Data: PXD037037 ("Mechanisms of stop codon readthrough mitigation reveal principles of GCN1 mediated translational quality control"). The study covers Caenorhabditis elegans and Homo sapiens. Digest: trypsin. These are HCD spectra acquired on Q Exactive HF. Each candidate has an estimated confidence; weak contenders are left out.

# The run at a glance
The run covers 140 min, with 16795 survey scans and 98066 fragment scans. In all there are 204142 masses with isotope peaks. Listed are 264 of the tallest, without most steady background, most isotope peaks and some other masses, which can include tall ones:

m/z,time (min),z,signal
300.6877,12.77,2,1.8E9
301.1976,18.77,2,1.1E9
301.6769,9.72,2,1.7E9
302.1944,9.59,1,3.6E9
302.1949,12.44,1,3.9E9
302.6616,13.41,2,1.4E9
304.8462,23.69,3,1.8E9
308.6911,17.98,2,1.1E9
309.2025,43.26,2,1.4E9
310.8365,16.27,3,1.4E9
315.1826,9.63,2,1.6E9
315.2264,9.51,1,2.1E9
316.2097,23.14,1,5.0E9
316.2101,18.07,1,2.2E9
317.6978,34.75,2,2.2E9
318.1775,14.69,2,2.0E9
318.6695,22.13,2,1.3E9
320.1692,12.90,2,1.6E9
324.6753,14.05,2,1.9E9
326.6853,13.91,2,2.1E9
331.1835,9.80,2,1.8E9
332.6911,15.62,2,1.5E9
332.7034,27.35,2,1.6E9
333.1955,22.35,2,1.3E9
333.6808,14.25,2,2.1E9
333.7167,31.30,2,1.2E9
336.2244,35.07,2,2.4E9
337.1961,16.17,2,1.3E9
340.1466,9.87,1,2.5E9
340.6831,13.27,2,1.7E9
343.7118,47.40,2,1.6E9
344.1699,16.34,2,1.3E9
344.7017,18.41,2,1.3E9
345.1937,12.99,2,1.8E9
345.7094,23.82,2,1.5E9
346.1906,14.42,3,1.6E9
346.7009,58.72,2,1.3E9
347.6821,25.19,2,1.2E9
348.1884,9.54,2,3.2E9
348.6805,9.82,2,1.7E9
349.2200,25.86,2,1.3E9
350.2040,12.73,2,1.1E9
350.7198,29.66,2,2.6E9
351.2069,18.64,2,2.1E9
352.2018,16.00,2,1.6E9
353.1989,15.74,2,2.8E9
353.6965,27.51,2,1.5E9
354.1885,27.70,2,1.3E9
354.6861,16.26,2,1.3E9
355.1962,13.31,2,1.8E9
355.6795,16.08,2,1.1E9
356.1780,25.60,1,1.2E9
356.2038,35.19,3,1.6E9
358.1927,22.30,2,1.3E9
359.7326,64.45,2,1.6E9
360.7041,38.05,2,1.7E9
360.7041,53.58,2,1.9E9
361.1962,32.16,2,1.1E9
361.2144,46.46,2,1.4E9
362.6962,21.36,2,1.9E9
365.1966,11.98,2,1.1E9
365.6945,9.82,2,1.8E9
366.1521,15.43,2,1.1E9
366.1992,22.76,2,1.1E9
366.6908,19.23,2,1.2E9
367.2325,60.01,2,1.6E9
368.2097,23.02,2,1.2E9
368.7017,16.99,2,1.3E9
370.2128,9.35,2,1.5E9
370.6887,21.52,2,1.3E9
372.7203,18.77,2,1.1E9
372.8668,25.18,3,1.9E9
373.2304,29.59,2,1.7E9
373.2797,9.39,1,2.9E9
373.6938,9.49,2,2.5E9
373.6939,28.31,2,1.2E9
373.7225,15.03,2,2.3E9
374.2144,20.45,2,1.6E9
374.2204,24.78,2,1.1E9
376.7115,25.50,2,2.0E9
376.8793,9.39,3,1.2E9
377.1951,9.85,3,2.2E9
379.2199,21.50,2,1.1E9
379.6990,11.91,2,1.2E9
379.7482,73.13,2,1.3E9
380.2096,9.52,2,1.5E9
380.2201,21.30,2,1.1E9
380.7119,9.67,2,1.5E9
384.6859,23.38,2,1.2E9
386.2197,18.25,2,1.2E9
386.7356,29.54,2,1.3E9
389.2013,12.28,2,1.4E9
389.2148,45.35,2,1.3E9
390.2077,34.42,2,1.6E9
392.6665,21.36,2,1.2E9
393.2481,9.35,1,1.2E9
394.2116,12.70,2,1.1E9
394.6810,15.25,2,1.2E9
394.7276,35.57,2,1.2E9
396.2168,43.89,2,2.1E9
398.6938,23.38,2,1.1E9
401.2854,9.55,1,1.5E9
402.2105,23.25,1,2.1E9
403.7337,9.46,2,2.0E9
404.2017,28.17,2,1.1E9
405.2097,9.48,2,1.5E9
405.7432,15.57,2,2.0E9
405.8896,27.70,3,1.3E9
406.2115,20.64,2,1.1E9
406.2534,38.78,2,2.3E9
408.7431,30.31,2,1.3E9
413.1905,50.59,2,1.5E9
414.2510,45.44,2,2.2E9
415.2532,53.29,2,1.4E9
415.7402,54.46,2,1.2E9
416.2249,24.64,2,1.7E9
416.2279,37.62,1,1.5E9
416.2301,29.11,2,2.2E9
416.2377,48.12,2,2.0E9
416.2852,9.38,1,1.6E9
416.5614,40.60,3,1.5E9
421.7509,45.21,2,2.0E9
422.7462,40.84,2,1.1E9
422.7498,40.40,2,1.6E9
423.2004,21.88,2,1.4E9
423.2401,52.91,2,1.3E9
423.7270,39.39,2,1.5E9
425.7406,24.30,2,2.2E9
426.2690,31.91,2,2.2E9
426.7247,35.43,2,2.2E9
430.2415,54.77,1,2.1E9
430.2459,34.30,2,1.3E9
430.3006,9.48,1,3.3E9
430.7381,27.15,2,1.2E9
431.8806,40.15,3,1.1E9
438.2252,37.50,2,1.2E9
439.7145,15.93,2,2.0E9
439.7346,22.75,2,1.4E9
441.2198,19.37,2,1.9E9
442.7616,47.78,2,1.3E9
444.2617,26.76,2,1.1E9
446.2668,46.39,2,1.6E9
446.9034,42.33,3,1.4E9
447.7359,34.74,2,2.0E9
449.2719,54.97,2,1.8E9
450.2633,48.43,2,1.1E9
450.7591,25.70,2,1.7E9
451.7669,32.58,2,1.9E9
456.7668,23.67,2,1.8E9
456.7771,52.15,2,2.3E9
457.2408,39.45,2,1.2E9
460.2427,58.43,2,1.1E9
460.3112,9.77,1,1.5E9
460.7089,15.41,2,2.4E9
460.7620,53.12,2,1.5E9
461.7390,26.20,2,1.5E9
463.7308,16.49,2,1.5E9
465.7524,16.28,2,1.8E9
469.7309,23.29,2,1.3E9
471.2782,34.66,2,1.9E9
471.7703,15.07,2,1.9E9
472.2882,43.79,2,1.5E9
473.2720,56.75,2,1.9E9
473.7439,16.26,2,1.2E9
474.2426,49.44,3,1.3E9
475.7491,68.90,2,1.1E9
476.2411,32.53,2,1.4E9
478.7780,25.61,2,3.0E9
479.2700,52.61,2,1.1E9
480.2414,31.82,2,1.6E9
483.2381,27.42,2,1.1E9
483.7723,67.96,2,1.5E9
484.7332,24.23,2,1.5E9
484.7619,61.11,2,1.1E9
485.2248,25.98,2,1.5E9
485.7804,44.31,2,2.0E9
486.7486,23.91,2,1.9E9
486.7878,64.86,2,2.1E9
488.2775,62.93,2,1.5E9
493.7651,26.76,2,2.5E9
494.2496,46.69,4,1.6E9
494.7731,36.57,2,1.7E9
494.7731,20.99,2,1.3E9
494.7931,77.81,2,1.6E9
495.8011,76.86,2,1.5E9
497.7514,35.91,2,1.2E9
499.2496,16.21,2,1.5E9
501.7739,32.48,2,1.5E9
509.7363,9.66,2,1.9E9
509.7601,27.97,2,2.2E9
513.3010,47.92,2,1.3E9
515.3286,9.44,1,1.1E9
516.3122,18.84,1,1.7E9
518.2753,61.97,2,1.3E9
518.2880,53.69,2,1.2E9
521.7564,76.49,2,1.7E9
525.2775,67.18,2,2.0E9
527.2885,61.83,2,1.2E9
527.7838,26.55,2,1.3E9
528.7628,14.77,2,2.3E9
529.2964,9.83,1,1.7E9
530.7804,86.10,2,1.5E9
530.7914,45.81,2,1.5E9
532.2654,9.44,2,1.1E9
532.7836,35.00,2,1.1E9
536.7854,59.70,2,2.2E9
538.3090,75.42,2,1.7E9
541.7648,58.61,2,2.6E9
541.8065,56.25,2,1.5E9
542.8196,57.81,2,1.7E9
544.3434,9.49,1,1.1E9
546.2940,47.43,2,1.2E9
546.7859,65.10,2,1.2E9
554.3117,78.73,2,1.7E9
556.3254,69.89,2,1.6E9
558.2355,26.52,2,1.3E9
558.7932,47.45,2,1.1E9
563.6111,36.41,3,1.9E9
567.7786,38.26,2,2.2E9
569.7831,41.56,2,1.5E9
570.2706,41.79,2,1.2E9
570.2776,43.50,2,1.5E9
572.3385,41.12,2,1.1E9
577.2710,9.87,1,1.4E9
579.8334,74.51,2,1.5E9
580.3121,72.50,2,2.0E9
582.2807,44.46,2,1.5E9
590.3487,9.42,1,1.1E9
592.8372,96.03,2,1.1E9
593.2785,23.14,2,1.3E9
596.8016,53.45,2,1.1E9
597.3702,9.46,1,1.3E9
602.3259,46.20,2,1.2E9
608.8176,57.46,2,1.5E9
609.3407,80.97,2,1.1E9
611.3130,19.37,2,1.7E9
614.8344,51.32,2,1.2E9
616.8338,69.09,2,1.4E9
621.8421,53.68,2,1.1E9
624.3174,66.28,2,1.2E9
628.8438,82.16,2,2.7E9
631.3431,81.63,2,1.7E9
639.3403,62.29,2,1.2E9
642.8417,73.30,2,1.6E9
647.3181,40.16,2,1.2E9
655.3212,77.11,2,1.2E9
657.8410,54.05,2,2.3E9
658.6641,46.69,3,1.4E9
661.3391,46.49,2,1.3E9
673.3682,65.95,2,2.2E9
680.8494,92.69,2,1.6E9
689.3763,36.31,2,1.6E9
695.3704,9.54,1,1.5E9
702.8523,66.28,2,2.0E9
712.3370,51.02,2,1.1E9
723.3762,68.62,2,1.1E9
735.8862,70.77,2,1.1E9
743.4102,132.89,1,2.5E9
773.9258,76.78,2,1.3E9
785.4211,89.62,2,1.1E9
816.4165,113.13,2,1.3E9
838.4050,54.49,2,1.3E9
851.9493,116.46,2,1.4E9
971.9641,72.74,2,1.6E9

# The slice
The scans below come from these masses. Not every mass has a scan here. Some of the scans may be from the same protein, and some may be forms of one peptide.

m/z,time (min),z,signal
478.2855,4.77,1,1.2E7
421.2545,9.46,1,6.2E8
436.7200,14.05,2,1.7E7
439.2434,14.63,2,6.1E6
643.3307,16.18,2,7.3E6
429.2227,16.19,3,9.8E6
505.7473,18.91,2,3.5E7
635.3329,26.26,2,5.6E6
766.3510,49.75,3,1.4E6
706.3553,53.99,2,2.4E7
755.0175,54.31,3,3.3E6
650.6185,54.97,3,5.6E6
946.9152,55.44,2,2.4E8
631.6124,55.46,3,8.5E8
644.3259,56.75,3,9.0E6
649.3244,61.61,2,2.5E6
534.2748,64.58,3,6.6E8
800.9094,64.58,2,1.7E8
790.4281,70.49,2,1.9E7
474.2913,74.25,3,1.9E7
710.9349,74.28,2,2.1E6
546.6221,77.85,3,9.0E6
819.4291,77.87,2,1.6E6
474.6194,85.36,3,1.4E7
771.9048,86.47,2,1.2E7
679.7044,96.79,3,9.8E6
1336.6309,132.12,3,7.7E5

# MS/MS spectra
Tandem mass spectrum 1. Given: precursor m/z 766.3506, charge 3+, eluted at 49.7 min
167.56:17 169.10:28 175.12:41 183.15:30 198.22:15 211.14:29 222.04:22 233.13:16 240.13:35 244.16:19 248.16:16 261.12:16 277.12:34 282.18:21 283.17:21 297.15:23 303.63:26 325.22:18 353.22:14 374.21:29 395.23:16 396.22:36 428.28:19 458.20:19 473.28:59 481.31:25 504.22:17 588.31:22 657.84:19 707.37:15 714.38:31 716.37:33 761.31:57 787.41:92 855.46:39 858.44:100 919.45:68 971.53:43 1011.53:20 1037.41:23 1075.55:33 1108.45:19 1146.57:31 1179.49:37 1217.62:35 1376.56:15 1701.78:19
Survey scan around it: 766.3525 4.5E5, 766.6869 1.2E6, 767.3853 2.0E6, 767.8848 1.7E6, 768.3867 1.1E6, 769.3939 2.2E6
Top candidate: ADRDESSP(+15.99)YAAM(+15.99)LAAQDVAQR
Confidence: fair
Other contenders: none
From: Small ribosomal subunit protein uS11 (RPS14, P62263, Homo sapiens), if the peptide is right
Fragment matches: y1 175.12 | y3 374.21 | y4 473.28 | y5 588.31 | y6 716.37 | y7 787.41 | y8 858.44 | y9 971.53 | b4 458.20 | b7 761.31 | b9 1037.41 | b10 1108.45 | b11 1179.49 | int P(+15.99)Y 277.12

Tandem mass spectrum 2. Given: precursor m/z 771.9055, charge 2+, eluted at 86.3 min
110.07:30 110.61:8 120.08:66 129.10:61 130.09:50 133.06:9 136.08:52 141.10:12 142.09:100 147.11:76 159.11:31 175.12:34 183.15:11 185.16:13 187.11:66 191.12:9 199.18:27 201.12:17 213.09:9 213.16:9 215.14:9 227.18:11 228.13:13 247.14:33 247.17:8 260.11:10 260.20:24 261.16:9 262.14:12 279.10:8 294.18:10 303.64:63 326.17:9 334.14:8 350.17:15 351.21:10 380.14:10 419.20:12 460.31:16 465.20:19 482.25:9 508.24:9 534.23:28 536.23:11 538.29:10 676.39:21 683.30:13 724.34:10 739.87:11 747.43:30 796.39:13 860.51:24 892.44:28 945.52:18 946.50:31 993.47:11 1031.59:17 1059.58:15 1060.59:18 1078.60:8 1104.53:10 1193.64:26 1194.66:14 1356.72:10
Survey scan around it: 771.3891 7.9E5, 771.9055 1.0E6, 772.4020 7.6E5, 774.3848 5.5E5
Top candidate: K(+58.01)YDAFLASESLIK
Confidence: fair
Other contenders: none
From: Large ribosomal subunit protein uL1 (RPL10A, P62906, Homo sapiens), if the peptide is right
Fragment matches: y1 147.11 | y2 260.20 | y4 460.31 | y6 676.39 | y7 747.43 | y8 860.51 | y10 1078.60 | y11 1193.64 | y12 1356.72 | b2 350.17 | b3 465.20 | b4 536.23 | b5 683.30 | b6 796.39 | y1-H2O 129.10 | y1-NH3 130.09 | y10-H2O 1060.59 | a1 159.11 | a4 508.24 | int DAF 334.14 | F immonium 120.08 | Y immonium 136.08

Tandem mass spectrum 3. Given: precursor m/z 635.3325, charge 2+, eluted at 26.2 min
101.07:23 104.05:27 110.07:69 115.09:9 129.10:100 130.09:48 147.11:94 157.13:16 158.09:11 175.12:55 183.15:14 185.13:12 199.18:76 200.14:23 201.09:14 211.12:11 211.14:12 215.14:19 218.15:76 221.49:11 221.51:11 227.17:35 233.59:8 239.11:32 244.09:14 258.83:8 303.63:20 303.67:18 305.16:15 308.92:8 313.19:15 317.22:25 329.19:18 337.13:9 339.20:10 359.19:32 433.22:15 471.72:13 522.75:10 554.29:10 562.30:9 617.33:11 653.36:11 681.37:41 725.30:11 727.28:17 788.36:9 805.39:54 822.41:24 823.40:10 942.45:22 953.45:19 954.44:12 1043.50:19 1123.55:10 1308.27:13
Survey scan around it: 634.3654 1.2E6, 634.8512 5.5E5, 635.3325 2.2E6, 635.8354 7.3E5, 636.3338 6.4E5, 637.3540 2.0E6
Top candidate: LLTHNENMVAK
Confidence: firm
Other contenders: none
From: Large ribosomal subunit protein uL1 (RPL10A, P62906, Homo sapiens)
Fragment matches: y1 147.11 | y2 218.15 | y3 317.22 | y5 562.30 | y7 805.39 | y8 942.45 | y8^2 471.72 | y9 1043.50 | b2 227.17 | b7 822.41 | b8 953.45 | b10 1123.55 | y1-H2O 129.10 | y1-NH3 130.09 | y2-H2O 200.14 | y7-NH3 788.36 | a2 199.18 | int TH-CO 211.12 | int LT 215.14 | int TH 239.11 | int NE 244.09 | M immonium 104.05 | H immonium 110.07

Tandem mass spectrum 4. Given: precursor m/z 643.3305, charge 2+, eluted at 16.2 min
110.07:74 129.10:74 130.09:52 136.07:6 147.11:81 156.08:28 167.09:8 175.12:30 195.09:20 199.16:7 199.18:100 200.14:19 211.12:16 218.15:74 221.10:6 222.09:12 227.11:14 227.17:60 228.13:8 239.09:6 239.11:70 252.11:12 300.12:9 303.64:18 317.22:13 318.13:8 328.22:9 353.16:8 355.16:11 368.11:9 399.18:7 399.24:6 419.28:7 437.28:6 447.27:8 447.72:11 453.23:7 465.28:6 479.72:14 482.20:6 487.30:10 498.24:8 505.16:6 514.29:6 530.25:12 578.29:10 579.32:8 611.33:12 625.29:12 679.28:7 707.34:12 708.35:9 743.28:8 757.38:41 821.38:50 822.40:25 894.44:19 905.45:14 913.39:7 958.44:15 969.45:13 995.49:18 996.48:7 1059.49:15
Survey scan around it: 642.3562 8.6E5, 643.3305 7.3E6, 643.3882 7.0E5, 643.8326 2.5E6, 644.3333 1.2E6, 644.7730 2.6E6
Compared with scan 3, the neutral mass is about 16.00 Da heavier. Shared peaks include scan 3's b2, b7, y1, y2 and y3. Moved by the same mass, divided by the ion's charge: scan 3's b8 to 969.45, y5 to 578.29, y7 to 821.38, y8 to 958.44, y8^2 to 479.72.
Top candidate: LLTHNENM(+15.99)VAK
Confidence: firm
Other contenders: none
From: Large ribosomal subunit protein uL1 (RPL10A, P62906, Homo sapiens)
Fragment matches: y1 147.11 | y2 218.15 | y3 317.22 | y5 578.29 | y6 707.34 | y7 821.38 | y8 958.44 | y8^2 479.72 | y9 1059.49 | y9^2 530.25 | b2 227.17 | b3 328.22 | b4 465.28 | b5 579.32 | b7 822.40 | b8 969.45 | y1-H2O 129.10 | y1-NH3 130.09 | y2-H2O 200.14 | y5-CH4SO 514.29 | y7-CH4SO 757.38 | y8-CH4SO 894.44 | y8-CH4SO^2 447.72 | y9-CH4SO^2 498.24 | b4-H2O 447.27 | b8-CH4SO 905.45 | a2 199.18 | a4 437.28 | precursor-CH4SO^2 611.33 | int TH-CO 211.12 | int TH-H2O 221.10 | int TH 239.11 | int HN 252.11 | int THNE 482.20 | H immonium 110.07

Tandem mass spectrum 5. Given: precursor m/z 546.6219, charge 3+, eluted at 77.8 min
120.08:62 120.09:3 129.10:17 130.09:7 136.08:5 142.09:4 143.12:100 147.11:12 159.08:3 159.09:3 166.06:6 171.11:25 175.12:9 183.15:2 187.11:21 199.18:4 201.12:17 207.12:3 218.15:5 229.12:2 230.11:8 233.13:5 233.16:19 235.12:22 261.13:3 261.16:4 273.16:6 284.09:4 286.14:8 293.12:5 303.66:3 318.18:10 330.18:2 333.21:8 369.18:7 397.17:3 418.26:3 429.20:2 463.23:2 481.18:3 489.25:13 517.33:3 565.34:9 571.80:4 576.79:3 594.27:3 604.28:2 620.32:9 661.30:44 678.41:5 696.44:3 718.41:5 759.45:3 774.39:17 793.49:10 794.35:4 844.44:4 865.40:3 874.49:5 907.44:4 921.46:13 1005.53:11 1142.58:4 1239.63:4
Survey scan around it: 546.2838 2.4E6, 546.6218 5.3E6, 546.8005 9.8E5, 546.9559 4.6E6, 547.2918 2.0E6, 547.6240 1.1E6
Top candidate: AVDIPHMDIEALK(+58.01)K
Confidence: fair
Other contenders: none
From: Large ribosomal subunit protein uL1 (RPL10A, P62906, Homo sapiens), if the peptide is right
Fragment matches: y1 147.11 | y2 333.21 | y4 517.33 | y6 759.45 | y7 874.49 | y8 1005.53 | y9 1142.58 | y9^2 571.80 | y10 1239.63 | y10^2 620.32 | b2 171.11 | b3 286.14 | y1-H2O 129.10 | y1-NH3 130.09 | a2 143.12 | int DIPH 463.23 | int PHMD 481.18 | int PHMDI 594.27

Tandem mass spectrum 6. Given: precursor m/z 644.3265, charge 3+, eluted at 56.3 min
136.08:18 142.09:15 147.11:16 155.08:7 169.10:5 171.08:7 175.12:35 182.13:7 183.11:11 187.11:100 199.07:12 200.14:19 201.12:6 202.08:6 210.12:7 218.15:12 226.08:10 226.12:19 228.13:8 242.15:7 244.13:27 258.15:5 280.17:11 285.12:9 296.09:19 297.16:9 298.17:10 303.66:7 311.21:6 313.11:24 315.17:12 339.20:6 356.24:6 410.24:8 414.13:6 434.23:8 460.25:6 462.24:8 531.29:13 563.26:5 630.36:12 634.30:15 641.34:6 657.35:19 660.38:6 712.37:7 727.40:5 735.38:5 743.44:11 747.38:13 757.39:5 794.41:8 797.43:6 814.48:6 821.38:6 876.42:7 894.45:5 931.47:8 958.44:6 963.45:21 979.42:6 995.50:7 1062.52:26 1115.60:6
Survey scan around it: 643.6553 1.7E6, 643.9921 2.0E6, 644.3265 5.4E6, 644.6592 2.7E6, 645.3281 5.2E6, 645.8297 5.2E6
Top candidate: AGK(+58.01)FPSLLTHNENM(+15.99)VAK
Confidence: tentative
Other contenders: none
From: Large ribosomal subunit protein uL1 (RPL10A, P62906, Homo sapiens), if the peptide is right
Fragment matches: y1 147.11 | y2 218.15 | y7 821.38 | y8 958.44 | y13^2 735.38 | b3 315.17 | b4 462.24 | y2-H2O 200.14 | y2-NH3 201.12 | y7-CH4SO 757.39 | y8-CH4SO 894.45 | y9-CH4SO 995.50 | b3-H2O 297.16

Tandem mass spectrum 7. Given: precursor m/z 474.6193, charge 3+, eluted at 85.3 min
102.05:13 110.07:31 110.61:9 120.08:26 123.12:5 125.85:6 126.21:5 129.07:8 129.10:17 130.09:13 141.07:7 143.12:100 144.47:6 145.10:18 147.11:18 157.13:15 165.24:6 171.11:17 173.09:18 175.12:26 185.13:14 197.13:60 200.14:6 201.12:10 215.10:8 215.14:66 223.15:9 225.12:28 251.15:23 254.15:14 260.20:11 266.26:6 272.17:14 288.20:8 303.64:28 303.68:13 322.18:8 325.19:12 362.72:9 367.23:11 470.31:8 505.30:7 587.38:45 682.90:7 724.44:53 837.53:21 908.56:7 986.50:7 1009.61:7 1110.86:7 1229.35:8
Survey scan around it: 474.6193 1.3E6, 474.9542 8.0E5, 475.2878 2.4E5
Top candidate: ELGITALHIK(+58.01)LR
Confidence: fair
Other contenders: none
From: Small ribosomal subunit protein uS11 (RPS14, P62263, Homo sapiens), if the peptide is right
Fragment matches: y1 175.12 | y2 288.20 | y4 587.38 | y5 724.44 | y5^2 362.72 | y6 837.53 | y7 908.56 | y8 1009.61 | y8^2 505.30 | b2-H2O 225.12 | a1 102.05 | a2 215.14 | a3 272.17 | int ALH 322.18 | H immonium 110.07

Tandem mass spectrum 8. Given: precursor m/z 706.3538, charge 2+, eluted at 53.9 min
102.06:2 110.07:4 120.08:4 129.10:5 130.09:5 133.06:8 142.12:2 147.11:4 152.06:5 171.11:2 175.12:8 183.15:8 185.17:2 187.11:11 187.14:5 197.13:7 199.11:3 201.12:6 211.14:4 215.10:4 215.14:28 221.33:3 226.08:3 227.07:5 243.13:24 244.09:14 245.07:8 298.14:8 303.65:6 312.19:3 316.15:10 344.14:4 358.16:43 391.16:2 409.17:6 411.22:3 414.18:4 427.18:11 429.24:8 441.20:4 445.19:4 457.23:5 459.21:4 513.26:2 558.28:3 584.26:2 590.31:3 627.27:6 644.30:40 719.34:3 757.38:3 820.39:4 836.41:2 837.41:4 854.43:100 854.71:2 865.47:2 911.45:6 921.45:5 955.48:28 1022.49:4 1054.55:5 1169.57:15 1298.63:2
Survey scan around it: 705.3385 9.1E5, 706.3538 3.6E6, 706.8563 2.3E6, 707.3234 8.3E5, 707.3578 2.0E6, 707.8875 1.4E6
Top candidate: IEDVTPIPSD(-18.01)STR
Confidence: tentative
Other contenders: IEDVTPIPS(-18.01)DSTR (speculative); IEDVTPIPSDS(-18.01)TR (speculative); IEDVTPIPSDST(-18.01)R (speculative)
Too few site-determining ions to place the modification firmly.
From: Small ribosomal subunit protein uS11 (RPS14, P62263, Homo sapiens)
Fragment matches for the leading candidate: y1 175.12 | y6 644.30 | y7 757.38 | y8 854.43 | y9 955.48 | y10 1054.55 | y11 1169.57 | y12 1298.63 | b2 243.13 | b3 358.16 | b4 457.23 | b8 865.47 | y8-NH3 837.41 | a2 215.14 | a4 429.24 | int TP-CO 171.11 | int PI-CO 183.15 | int DV-CO 187.11 | int TP 199.11 | int VT 201.12 | int PI 211.14 | int DV 215.10 | int ED-H2O 227.07 | int ED 245.07 | int DVT-H2O 298.14 | int TPI 312.19 | int DVT 316.15 | int EDV 344.14 | int EDVT 445.19 | E immonium 102.06

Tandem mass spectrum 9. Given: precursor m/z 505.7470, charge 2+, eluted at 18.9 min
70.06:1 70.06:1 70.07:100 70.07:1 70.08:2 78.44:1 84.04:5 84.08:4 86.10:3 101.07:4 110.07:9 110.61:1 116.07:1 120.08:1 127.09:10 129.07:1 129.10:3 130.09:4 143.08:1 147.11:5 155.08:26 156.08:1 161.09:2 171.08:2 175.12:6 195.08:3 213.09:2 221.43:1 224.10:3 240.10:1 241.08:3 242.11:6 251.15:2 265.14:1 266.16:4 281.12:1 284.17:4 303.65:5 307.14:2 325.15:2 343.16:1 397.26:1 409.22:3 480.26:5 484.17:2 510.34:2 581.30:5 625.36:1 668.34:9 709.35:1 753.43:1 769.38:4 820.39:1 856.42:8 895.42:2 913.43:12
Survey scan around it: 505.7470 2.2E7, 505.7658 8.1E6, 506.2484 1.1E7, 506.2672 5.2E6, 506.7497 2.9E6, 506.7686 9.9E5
Top candidate: PGSTSTASFR
Confidence: firm
Other contenders: none
From: Vesicle-associated membrane protein-associated protein A (VAPA, Q9P0L0, Homo sapiens)
Fragment matches: y1 175.12 | y3 409.22 | y4 480.26 | y5 581.30 | y6 668.34 | y7 769.38 | y8 856.42 | y9 913.43 | b2 155.08 | b3 242.11 | b4 343.16 | y9-H2O 895.42 | b3-H2O 224.10 | b4-H2O 325.15 | a2 127.09 | P immonium 70.07 | F immonium 120.08

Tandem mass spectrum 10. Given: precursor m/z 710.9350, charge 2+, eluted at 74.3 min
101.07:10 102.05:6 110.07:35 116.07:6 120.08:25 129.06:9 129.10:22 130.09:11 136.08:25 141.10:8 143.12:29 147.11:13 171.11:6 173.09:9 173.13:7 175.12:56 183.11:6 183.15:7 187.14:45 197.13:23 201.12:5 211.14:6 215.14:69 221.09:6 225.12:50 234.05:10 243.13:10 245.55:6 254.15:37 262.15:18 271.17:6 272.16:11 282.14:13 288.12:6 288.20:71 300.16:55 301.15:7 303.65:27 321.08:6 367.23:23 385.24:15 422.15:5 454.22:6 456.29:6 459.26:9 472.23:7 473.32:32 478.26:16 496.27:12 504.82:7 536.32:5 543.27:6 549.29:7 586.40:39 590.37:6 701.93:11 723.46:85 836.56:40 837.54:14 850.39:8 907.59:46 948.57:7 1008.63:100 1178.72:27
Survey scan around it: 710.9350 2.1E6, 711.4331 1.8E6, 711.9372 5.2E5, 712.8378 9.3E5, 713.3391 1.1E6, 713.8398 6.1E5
Top candidate: ELGITALHIK(+57.02)LR
Confidence: good
Other contenders: none
From: Small ribosomal subunit protein uS11 (RPS14, P62263, Homo sapiens)
Fragment matches: y1 175.12 | y2 288.20 | y3 473.32 | y4 586.40 | y5 723.46 | y6 836.56 | y7 907.59 | y8 1008.63 | y8^2 504.82 | b2 243.13 | b3 300.16 | y2-NH3 271.17 | y3-NH3 456.29 | b2-H2O 225.12 | b3-H2O 282.14 | b5-H2O 496.27 | a1 102.05 | a2 215.14 | a3 272.16 | precursor-H2O^2 701.93 | int LG-CO 143.12 | int LG 171.11 | int TA 173.09 | int LGIT 385.24 | H immonium 110.07

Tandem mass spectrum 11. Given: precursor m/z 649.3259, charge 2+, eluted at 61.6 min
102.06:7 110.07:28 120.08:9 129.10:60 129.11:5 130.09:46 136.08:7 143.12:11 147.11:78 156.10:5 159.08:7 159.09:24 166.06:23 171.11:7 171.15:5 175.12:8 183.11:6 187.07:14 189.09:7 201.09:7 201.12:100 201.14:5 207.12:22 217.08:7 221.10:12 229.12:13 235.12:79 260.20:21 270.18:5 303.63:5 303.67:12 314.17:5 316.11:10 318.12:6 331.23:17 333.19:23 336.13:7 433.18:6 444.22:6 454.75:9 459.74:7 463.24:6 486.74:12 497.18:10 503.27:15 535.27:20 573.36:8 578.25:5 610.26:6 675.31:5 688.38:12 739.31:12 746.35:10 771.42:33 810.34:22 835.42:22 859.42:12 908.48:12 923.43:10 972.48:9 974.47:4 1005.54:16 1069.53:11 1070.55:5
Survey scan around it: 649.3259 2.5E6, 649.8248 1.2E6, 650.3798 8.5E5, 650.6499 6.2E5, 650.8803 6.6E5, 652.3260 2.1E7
Top candidate: DIPHM(+15.99)DIEALK
Confidence: firm
Other contenders: none
From: Large ribosomal subunit protein uL1 (RPL10A, P62906, Homo sapiens)
Fragment matches: y1 147.11 | y2 260.20 | y3 331.23 | y5 573.36 | y7 835.42 | y8 972.48 | y8^2 486.74 | y9 1069.53 | y9^2 535.27 | b2 229.12 | b5 610.26 | y1-H2O 129.10 | y1-NH3 130.09 | y7-CH4SO 771.42 | y8-CH4SO 908.48 | y8-CH4SO^2 454.75 | y9-CH4SO 1005.54 | y9-CH4SO^2 503.27 | a2 201.12 | int EA 201.09 | int PH-CO 207.12 | int PH 235.12 | int IEA 314.17 | int PHM(+15.99)D 497.18 | int PHM(+15.99)DIE 739.31 | E immonium 102.06 | H immonium 110.07

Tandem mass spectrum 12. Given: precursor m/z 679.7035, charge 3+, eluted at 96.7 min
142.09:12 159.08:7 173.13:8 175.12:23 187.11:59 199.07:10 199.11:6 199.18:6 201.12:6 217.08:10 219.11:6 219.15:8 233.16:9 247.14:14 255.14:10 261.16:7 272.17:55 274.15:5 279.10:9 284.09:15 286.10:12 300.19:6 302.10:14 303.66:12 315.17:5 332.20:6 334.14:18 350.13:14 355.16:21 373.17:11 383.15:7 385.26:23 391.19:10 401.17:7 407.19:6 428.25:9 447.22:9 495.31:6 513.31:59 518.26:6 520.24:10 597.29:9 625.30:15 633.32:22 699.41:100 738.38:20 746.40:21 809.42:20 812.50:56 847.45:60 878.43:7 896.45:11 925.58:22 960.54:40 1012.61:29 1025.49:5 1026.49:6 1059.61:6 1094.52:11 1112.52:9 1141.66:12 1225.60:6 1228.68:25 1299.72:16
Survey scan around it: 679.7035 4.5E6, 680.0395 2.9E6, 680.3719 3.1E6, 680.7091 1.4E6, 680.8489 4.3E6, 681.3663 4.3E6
Top candidate: KYDAFLASESLIK(+58.01)QIPR
Confidence: fair
Other contenders: none
From: Large ribosomal subunit protein uL1 (RPL10A, P62906, Homo sapiens), if the peptide is right
Fragment matches: y1 175.12 | y2 272.17 | y3 385.26 | y4 513.31 | y5 699.41 | y6 812.50 | y7 925.58 | y8 1012.61 | y9 1141.66 | y10 1228.68 | y11 1299.72 | b3 407.19 | b5 625.30 | b6 738.38 | b7 809.42 | b8 896.45 | b9 1025.49 | b10 1112.52 | b11 1225.60 | y2-NH3 255.14 | y4-H2O 495.31 | b2-H2O 274.15 | b8-H2O 878.43 | b10-H2O 1094.52 | int AS 159.08 | int SL-CO 173.13 | int SE-H2O 199.07 | int SL 201.12 | int SE 217.08 | int AF 219.11 | int FL-CO 233.16 | int FL 261.16 | int YD 279.10 | int IK(+58.01) 300.19 | int K(+58.01)Q 315.17 | int AFL 332.20 | int DAF 334.14 | int YDA 350.13 | int IK(+58.01)Q 428.25 | int DAFL 447.22 | b9+i 1026.49

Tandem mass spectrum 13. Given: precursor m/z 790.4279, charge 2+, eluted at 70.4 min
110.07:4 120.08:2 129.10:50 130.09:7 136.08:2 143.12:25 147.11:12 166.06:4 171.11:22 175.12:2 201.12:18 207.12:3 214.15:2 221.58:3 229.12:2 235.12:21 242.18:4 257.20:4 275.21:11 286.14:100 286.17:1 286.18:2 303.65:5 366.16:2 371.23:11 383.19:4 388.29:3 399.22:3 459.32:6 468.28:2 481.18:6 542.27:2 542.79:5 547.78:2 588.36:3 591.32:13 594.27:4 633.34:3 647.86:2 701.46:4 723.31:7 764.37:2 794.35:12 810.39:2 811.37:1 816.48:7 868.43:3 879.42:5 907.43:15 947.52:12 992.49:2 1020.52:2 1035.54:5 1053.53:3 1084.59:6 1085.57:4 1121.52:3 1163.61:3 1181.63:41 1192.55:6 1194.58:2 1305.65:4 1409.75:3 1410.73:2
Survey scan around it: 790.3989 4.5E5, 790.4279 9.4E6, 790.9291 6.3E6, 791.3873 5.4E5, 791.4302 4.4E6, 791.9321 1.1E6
Top candidate: AVDIPHMDIEALKK
Confidence: firm
Other contenders: none
From: Large ribosomal subunit protein uL1 (RPL10A, P62906, Homo sapiens)
Fragment matches: y1 147.11 | y2 275.21 | y3 388.29 | y4 459.32 | y5 588.36 | y6 701.46 | y7 816.48 | y8 947.52 | y9 1084.59 | y9^2 542.79 | y10 1181.63 | y10^2 591.32 | y11^2 647.86 | y12 1409.75 | b2 171.11 | b3 286.14 | b4 399.22 | b6 633.34 | b7 764.37 | b9 992.49 | b10 1121.52 | b11 1192.55 | b12 1305.65 | y1-H2O 129.10 | y1-NH3 130.09 | y2-H2O 257.20 | y10-H2O 1163.61 | a2 143.12 | a4 371.23 | int DI-CO 201.12 | int PH-CO 207.12 | int DI 229.12 | int PH 235.12 | int LK 242.18 | int PHM 366.16 | int PHMD 481.18 | int PHMDI 594.27 | int PHMDIE 723.31 | H immonium 110.07

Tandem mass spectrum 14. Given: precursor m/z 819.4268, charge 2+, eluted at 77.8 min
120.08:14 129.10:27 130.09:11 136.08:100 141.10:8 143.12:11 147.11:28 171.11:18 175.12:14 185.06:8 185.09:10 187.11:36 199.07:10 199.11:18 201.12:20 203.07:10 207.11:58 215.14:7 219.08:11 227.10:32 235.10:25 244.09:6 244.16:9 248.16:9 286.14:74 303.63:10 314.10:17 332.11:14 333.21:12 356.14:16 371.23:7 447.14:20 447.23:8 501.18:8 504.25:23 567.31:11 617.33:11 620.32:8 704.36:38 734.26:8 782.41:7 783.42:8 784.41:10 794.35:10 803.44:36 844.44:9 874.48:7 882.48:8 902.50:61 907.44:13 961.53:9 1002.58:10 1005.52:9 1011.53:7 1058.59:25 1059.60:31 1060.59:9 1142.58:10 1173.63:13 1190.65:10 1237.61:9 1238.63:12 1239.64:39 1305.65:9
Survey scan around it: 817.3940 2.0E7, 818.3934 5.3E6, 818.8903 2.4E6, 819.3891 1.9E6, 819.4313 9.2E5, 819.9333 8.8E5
Compared with scan 13, this peptide measures about 58.00 Da heavier. Recurring here: scan 13's b2, b3, b12 and y1. Shifted by that mass: that scan's y2 to 333.21, y7 to 874.48, y8 to 1005.52, y9 to 1142.58, y10 to 1239.64.
Top candidate: AVDIPHMDIEALK(+58.01)K
Confidence: fair
Other contenders: none
From: Large ribosomal subunit protein uL1 (RPL10A, P62906, Homo sapiens), if the peptide is right
Fragment matches: y1 147.11 | y2 333.21 | y7 874.48 | y8 1005.52 | y9 1142.58 | y10 1239.64 | y10^2 620.32 | b2 171.11 | b3 286.14 | b12 1305.65 | y1-H2O 129.10 | y1-NH3 130.09 | a2 143.12 | int ALK(+58.01) 371.23

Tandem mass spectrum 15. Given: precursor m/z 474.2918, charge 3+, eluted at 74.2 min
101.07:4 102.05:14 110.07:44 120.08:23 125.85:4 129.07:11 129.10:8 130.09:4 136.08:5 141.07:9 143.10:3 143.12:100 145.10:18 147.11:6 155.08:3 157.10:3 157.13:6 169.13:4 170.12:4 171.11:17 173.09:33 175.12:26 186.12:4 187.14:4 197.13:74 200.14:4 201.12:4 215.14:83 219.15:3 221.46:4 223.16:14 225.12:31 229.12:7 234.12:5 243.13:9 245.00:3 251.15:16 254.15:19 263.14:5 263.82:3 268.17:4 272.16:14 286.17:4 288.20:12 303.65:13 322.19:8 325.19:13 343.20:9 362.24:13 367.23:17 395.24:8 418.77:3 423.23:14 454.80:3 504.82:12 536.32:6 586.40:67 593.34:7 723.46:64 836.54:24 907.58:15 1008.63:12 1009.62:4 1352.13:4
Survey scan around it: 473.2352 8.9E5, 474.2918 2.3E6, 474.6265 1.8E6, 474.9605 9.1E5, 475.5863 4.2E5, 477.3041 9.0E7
Same neutral mass as scan 10, at another charge and at about the same time. Recurring here: scan 10's y1, y2, y4, y5, y6, y7, y8 and y8^2.
Top candidate: ELGITALHIK(+57.02)LR
Confidence: fair
Other contenders: none
From: Small ribosomal subunit protein uS11 (RPS14, P62263, Homo sapiens), if the peptide is right
Fragment matches: y1 175.12 | y2 288.20 | y4 586.40 | y5 723.46 | y5^2 362.24 | y6 836.54 | y6^2 418.77 | y7 907.58 | y8 1008.63 | y8^2 504.82 | b2 243.13 | b2-H2O 225.12 | a1 102.05 | a2 215.14 | a3 272.16 | int LG-CO 143.12 | int TA-CO 145.10 | int TA-H2O 155.08 | int LG 171.11 | int TA 173.09 | int LH-CO 223.16 | int LH 251.15 | int ITA-H2O 268.17 | int ITA 286.17 | int ALH 322.19 | int GITA 343.20 | int TALH 423.23 | H immonium 110.07

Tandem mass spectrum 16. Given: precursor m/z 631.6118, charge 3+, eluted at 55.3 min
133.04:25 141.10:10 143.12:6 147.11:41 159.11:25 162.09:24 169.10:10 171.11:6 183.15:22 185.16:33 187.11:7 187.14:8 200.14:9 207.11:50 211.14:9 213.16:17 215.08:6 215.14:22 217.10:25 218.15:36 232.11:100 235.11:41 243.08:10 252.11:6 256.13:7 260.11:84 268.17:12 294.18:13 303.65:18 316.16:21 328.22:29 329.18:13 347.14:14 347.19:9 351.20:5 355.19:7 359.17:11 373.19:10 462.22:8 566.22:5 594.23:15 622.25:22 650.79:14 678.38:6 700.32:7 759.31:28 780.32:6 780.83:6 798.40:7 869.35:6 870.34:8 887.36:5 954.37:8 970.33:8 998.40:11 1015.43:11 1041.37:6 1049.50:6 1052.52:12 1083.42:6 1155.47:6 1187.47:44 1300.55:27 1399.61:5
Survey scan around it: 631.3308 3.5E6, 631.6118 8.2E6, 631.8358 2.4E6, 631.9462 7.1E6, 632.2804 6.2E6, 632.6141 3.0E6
Top candidate: FSVC(+57.02)VLGDQQHC(+57.02)DEAK
Confidence: firm
Other contenders: none
From: Large ribosomal subunit protein uL1 (RPL10A, P62906, Homo sapiens)
Fragment matches: y1 147.11 | y2 218.15 | y3 347.19 | y4 462.22 | y5 622.25 | y6 759.31 | y7 887.36 | y8 1015.43 | y10 1187.47 | y10^2 594.23 | y11 1300.55 | y11^2 650.79 | y12 1399.61 | y12^2 700.32 | y13^2 780.32 | b2 235.11 | y2-H2O 200.14 | y3-H2O 329.18 | y7-H2O 869.35 | y7-NH3 870.34 | y8-NH3 998.40 | b2-H2O 217.10 | b3-H2O 316.16 | a2 207.11 | int LG-CO 143.12 | int SV-CO 159.11 | int SV-H2O 169.10 | int LG 171.11 | int VL-CO 185.16 | int SV 187.11 | int VL 213.16 | int VC(+57.02)-CO 232.11 | int VC(+57.02) 260.11 | int SVC(+57.02) 347.14 | int VC(+57.02)V 359.17 | int C(+57.02)VL 373.19 | C(cam) immonium 133.04 | y13^2+i 780.83

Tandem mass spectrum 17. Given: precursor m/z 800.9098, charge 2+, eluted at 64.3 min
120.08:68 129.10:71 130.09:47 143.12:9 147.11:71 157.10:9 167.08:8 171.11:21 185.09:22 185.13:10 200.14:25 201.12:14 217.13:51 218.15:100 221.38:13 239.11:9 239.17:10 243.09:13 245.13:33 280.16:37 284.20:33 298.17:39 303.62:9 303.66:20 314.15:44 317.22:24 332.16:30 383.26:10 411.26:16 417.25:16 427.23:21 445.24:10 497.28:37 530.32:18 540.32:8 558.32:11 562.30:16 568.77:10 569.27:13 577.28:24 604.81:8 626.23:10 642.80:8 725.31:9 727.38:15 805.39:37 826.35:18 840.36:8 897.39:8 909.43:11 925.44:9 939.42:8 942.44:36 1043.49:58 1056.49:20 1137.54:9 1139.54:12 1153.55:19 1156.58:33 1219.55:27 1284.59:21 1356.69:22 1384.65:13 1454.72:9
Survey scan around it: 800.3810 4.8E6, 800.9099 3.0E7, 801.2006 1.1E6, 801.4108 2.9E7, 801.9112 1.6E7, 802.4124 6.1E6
Against scan 3, this peptide measures about 331.15 Da heavier. Shared peaks include that scan's y1, y2, y3, y5, y7, y8 and y9. Shifted by that mass: scan 3's b2 to 558.32 (b5 here), b7 to 1153.55 (b10 here), b8 to 1284.59 (b11 here), b10 to 1454.72 (b13 here).
Top candidate: FPSLLTHNENMVAK
Confidence: firm
Other contenders: none
From: Large ribosomal subunit protein uL1 (RPL10A, P62906, Homo sapiens)
Fragment matches: y1 147.11 | y2 218.15 | y3 317.22 | y5 562.30 | y7 805.39 | y8 942.44 | y9 1043.49 | y10 1156.58 | y12 1356.69 | y13^2 727.38 | b2 245.13 | b3 332.16 | b4 445.24 | b5 558.32 | b10 1153.55 | b10^2 577.28 | b11 1284.59 | b11^2 642.80 | b13 1454.72 | y1-H2O 129.10 | y1-NH3 130.09 | y2-H2O 200.14 | y2-NH3 201.12 | y10-NH3 1139.54 | b3-H2O 314.15 | b4-H2O 427.23 | b5-H2O 540.32 | b10-NH3^2 568.77 | a2 217.13 | a4 417.25 | int PS-CO 157.10 | int PS-H2O 167.08 | int PS 185.09 | int TH 239.11 | int PSL-H2O 280.16 | int PSL 298.17 | int PSLL 411.26 | F immonium 120.08 | b10-NH3^2+i 569.27
Probably mixed in: VALVYGQMNEPPGAR (2+), giving b2 171.11 | b3 284.20 | b4 383.26 | y5 497.28 | y10 1056.49 | y11 1219.55

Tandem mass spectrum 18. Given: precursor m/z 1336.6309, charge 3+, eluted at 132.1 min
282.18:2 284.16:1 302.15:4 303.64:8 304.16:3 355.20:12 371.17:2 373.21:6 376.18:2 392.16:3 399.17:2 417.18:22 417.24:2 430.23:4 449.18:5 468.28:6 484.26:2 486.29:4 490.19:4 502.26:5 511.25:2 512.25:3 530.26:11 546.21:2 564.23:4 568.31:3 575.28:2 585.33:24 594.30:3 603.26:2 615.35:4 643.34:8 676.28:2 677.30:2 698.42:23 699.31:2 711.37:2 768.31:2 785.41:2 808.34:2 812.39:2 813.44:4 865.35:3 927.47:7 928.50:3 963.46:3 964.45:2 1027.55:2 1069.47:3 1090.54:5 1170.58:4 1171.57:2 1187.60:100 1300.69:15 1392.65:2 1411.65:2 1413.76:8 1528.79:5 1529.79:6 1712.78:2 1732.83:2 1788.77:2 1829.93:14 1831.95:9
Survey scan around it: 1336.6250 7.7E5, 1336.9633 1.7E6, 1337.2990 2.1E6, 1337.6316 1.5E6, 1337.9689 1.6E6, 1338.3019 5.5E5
Top candidate: TLSAISSSTDPTSYDGFGPFM(+15.99)PGFDIIPYNDLPALER
Confidence: good
Other contenders: none
From: Ornithine aminotransferase, mitochondrial (OAT, P04181, Homo sapiens)
Fragment matches: y2 304.16 | y3 417.24 | y5 585.33 | y6 698.42 | y7 813.44 | y8 927.47 | y9 1090.54 | y10 1187.60 | y10^2 594.30 | y11 1300.69 | y12 1413.76 | y13 1528.79 | y16 1829.93 | b4 373.21 | b5 486.29 | b10 963.46 | b14 1411.65 | y5-NH3 568.31 | y10-NH3 1170.58 | b3-H2O 284.16 | b4-H2O 355.20 | b5-H2O 468.28 | b17-H2O 1712.78 | int LPA 282.18 | int FGP 302.15 | int PFM(+15.99) 392.16 | int PGFD 417.18 | int GPFM(+15.99) 449.18 | int PYND 490.19 | int PGFDI 530.26 | int PTSYD 564.23 | int PGFDII 643.34 | y13+i 1529.79

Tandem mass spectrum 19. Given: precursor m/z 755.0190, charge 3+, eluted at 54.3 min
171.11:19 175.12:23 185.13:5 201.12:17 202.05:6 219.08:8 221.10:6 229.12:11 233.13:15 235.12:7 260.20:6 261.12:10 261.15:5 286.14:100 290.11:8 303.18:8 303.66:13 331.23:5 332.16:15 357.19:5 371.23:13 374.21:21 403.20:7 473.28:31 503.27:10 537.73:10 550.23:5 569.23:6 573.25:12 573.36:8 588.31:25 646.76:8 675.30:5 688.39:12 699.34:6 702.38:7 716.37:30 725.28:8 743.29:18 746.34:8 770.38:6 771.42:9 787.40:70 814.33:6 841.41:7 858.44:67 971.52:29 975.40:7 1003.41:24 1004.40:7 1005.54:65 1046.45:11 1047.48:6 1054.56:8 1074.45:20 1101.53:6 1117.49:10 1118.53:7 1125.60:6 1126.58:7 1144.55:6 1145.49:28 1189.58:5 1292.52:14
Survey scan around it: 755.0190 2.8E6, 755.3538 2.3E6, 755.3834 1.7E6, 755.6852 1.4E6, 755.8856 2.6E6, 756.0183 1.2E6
Top candidate: AD(-18.01)RDESSPYAAM(+15.99)LAAQDVAQR
Confidence: tentative
Other contenders: ADRD(-18.01)ESSPYAAM(+15.99)LAAQDVAQR (tentative); ADRDE(-18.01)SSPYAAM(+15.99)LAAQDVAQR (speculative)
Too few site-determining ions to place the modification firmly.
From: Small ribosomal subunit protein uS11 (RPS14, P62263, Homo sapiens)
Fragment matches for the leading candidate: y1 175.12 | y2 303.18 | y3 374.21 | y4 473.28 | y5 588.31 | y6 716.37 | y7 787.40 | y8 858.44 | y9 971.52 | y11 1189.58 | b5 569.23 | b7 743.29 | b9 1003.41 | b10 1074.45 | b10^2 537.73 | b11 1145.49 | b11^2 573.25 | b12 1292.52 | b12^2 646.76 | y3-NH3 357.19 | y6-NH3 699.34 | y7-NH3 770.38 | y8-NH3 841.41 | y10-CH4SO 1054.56 | y10-NH3 1101.53 | y11-CH4SO 1125.60 | b7-H2O 725.28 | a10 1046.45 | a11 1117.49 | int VA 171.11 | int LA 185.13 | int AM(+15.99) 219.08 | int PY-CO 233.13 | int PY 261.12 | int DVA 286.14 | int AAM(+15.99) 290.11 | int PYA 332.16 | int PYAA 403.20 | int PYAAM(+15.99) 550.23

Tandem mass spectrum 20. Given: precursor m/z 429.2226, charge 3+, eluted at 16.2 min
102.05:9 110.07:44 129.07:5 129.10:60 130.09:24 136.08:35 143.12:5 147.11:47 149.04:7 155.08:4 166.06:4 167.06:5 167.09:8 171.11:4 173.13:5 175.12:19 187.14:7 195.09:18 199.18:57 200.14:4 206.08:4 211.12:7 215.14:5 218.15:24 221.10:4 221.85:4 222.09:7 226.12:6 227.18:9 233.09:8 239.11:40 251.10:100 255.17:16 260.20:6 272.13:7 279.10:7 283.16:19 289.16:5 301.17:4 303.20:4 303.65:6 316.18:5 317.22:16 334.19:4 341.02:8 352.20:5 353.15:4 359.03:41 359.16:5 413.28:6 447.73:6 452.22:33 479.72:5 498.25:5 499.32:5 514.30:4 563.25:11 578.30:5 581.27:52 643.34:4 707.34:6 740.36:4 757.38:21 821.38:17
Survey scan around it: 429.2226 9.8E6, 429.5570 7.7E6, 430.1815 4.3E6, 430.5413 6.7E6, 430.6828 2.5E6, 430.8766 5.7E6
Same neutral mass as scan 4, in a different charge state and at about the same time. The peaks in common include scan 4's b2, y1, y2, y3, y5, y6, y7 and y8^2.
Top candidate: LLTHNENM(+15.99)VAK
Confidence: firm
Other contenders: none
From: Large ribosomal subunit protein uL1 (RPL10A, P62906, Homo sapiens)
Fragment matches: y1 147.11 | y2 218.15 | y3 317.22 | y5 578.30 | y6 707.34 | y7 821.38 | y8^2 479.72 | b2 227.18 | y1-H2O 129.10 | y1-NH3 130.09 | y2-H2O 200.14 | y5-CH4SO 514.30 | y6-CH4SO 643.34 | y7-CH4SO 757.38 | y8-CH4SO^2 447.73 | a2 199.18 | int LTH-H2O 334.19 | int LTH 352.20 | int THN 353.15 | E immonium 102.05 | H immonium 110.07

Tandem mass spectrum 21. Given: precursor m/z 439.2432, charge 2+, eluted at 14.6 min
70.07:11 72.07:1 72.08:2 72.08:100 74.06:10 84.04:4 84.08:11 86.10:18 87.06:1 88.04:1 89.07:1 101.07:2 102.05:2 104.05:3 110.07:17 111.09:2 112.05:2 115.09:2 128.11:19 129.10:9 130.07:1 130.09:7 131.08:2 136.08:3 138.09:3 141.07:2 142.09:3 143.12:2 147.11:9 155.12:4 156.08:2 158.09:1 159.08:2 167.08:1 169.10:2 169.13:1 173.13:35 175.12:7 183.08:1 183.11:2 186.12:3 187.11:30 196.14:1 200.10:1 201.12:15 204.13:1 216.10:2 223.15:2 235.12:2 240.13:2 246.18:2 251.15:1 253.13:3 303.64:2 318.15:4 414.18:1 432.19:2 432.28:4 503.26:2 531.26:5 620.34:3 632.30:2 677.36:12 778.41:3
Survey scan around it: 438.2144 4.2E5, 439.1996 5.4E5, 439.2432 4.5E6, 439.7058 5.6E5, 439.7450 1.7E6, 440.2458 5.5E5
Top candidate: VTGGMK(+58.01)VK
Confidence: fair
Other contenders: none
From: Small ribosomal subunit protein uS11 (RPS14, P62263, Homo sapiens) (or a close relative), if the peptide is right
Fragment matches: y1 147.11 | y2 246.18 | y3 432.28 | y5 620.34 | y6 677.36 | y7 778.41 | b2 201.12 | b6 632.30 | y1-H2O 129.10 | y1-NH3 130.09 | b2-H2O 183.11 | b3-H2O 240.13 | a2 173.13 | int TG-CO 131.08 | int TG-H2O 141.07 | int TG 159.08 | int TGG 216.10 | int MK(+58.01) 318.15 | int GGMK(+58.01) 432.19 | V immonium 72.08 | T immonium 74.06 | K-NH3 immonium 84.08 | M immonium 104.05

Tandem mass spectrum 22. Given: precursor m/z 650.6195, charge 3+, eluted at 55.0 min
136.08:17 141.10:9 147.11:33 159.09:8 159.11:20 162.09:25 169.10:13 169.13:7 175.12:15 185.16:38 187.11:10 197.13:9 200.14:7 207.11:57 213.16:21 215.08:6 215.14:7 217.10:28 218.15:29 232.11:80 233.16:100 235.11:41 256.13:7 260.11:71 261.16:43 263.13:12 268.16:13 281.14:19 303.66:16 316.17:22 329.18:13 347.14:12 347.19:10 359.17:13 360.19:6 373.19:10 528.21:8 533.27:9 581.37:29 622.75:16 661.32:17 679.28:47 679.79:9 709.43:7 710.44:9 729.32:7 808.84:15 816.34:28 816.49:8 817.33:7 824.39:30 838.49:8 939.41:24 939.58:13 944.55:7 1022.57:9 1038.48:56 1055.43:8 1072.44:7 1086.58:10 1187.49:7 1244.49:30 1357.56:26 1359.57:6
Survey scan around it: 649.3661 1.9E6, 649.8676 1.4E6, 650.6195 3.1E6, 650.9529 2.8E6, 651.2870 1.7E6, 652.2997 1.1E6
Against scan 16, the neutral mass is about 57.02 Da heavier. Shared peaks include that scan's b2, y1, y2 and y3. Moved by the same mass, divided by the ion's charge: scan 16's y6 to 816.34, y8 to 1072.44, y10 to 1244.49, y10^2 to 622.75, y11 to 1357.56.
Top candidate: FSVC(+57.02)VLGDQQH(+57.02)C(+57.02)DEAK
Confidence: fair
Other contenders: FSVC(+57.02)VLGDQQHC(+57.02)D(+57.02)EAK (speculative)
Too few site-determining ions to place the modification firmly.
From: Large ribosomal subunit protein uL1 (RPL10A, P62906, Homo sapiens), if the peptide is right
Fragment matches for the leading candidate: y1 147.11 | y2 218.15 | y3 347.19 | y6 816.34 | y8 1072.44 | y9 1187.49 | y10 1244.49 | y10^2 622.75 | y11 1357.56 | y11^2 679.28 | y13^2 808.84 | b2 235.11 | y2-H2O 200.14 | y3-H2O 329.18 | y8-NH3 1055.43 | y8-NH3^2 528.21 | b2-H2O 217.10 | b3-H2O 316.17 | a2 207.11 | int SVC(+57.02) 347.14 | int VC(+57.02)V 359.17 | int C(+57.02)VL 373.19

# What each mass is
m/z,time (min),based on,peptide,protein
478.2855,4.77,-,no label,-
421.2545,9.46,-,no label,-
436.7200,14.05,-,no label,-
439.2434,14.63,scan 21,VTGGMK(+58.01)VK (uncertain),"RPS14 (or a close relative), if the peptide is right"
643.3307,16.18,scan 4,LLTHNENM(+15.99)VAK,RPL10A
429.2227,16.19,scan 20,LLTHNENM(+15.99)VAK,RPL10A
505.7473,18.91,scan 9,PGSTSTASFR,VAPA
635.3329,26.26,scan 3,LLTHNENMVAK,RPL10A
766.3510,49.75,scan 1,ADRDESSP(+15.99)YAAM(+15.99)LAAQDVAQR (uncertain),"RPS14, if the peptide is right"
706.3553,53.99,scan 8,IEDVTPIPSD(-18.01)STR (site uncertain),RPS14
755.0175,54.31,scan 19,AD(-18.01)RDESSPYAAM(+15.99)LAAQDVAQR (site uncertain),RPS14
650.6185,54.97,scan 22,FSVC(+57.02)VLGDQQH(+57.02)C(+57.02)DEAK (uncertain),"RPL10A, if the peptide is right"
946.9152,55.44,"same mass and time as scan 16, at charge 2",FSVC(+57.02)VLGDQQHC(+57.02)DEAK,RPL10A
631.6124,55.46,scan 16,FSVC(+57.02)VLGDQQHC(+57.02)DEAK,RPL10A
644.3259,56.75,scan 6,AGK(+58.01)FPSLLTHNENM(+15.99)VAK (only a guess),"RPL10A, if the peptide is right"
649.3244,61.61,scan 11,DIPHM(+15.99)DIEALK,RPL10A
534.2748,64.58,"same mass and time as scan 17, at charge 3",FPSLLTHNENMVAK,RPL10A
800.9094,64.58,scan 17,FPSLLTHNENMVAK,RPL10A
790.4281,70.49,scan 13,AVDIPHMDIEALKK,RPL10A
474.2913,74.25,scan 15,ELGITALHIK(+57.02)LR (uncertain),"RPS14, if the peptide is right"
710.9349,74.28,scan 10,ELGITALHIK(+57.02)LR,RPS14
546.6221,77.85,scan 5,AVDIPHMDIEALK(+58.01)K (uncertain),"RPL10A, if the peptide is right"
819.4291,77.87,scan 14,AVDIPHMDIEALK(+58.01)K (uncertain),"RPL10A, if the peptide is right"
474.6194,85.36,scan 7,ELGITALHIK(+58.01)LR (uncertain),"RPS14, if the peptide is right"
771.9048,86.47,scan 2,K(+58.01)YDAFLASESLIK (uncertain),"RPL10A, if the peptide is right"
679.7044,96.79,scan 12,KYDAFLASESLIK(+58.01)QIPR (uncertain),"RPL10A, if the peptide is right"
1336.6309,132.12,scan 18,TLSAISSSTDPTSYDGFGPFM(+15.99)PGFDIIPYNDLPALER,OAT

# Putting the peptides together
- Scans 3, 4, 11, 13, 16, 17 and 20: 5 peptides of Large ribosomal subunit protein uL1 (RPL10A, P62906, Homo sapiens). These scans cover residues 63-92 and 134-147 of its 217 residues. Scans 2, 5, 6, 12, 14 and 22 may belong here too.
- Scans 8, 10 and 19: 3 peptides of Small ribosomal subunit protein uS11 (RPS14, P62263, Homo sapiens). These scans cover residues 64-84, 87-98 and 129-141 of its 151 residues. Scans 1, 7, 15 and 21 may belong here too.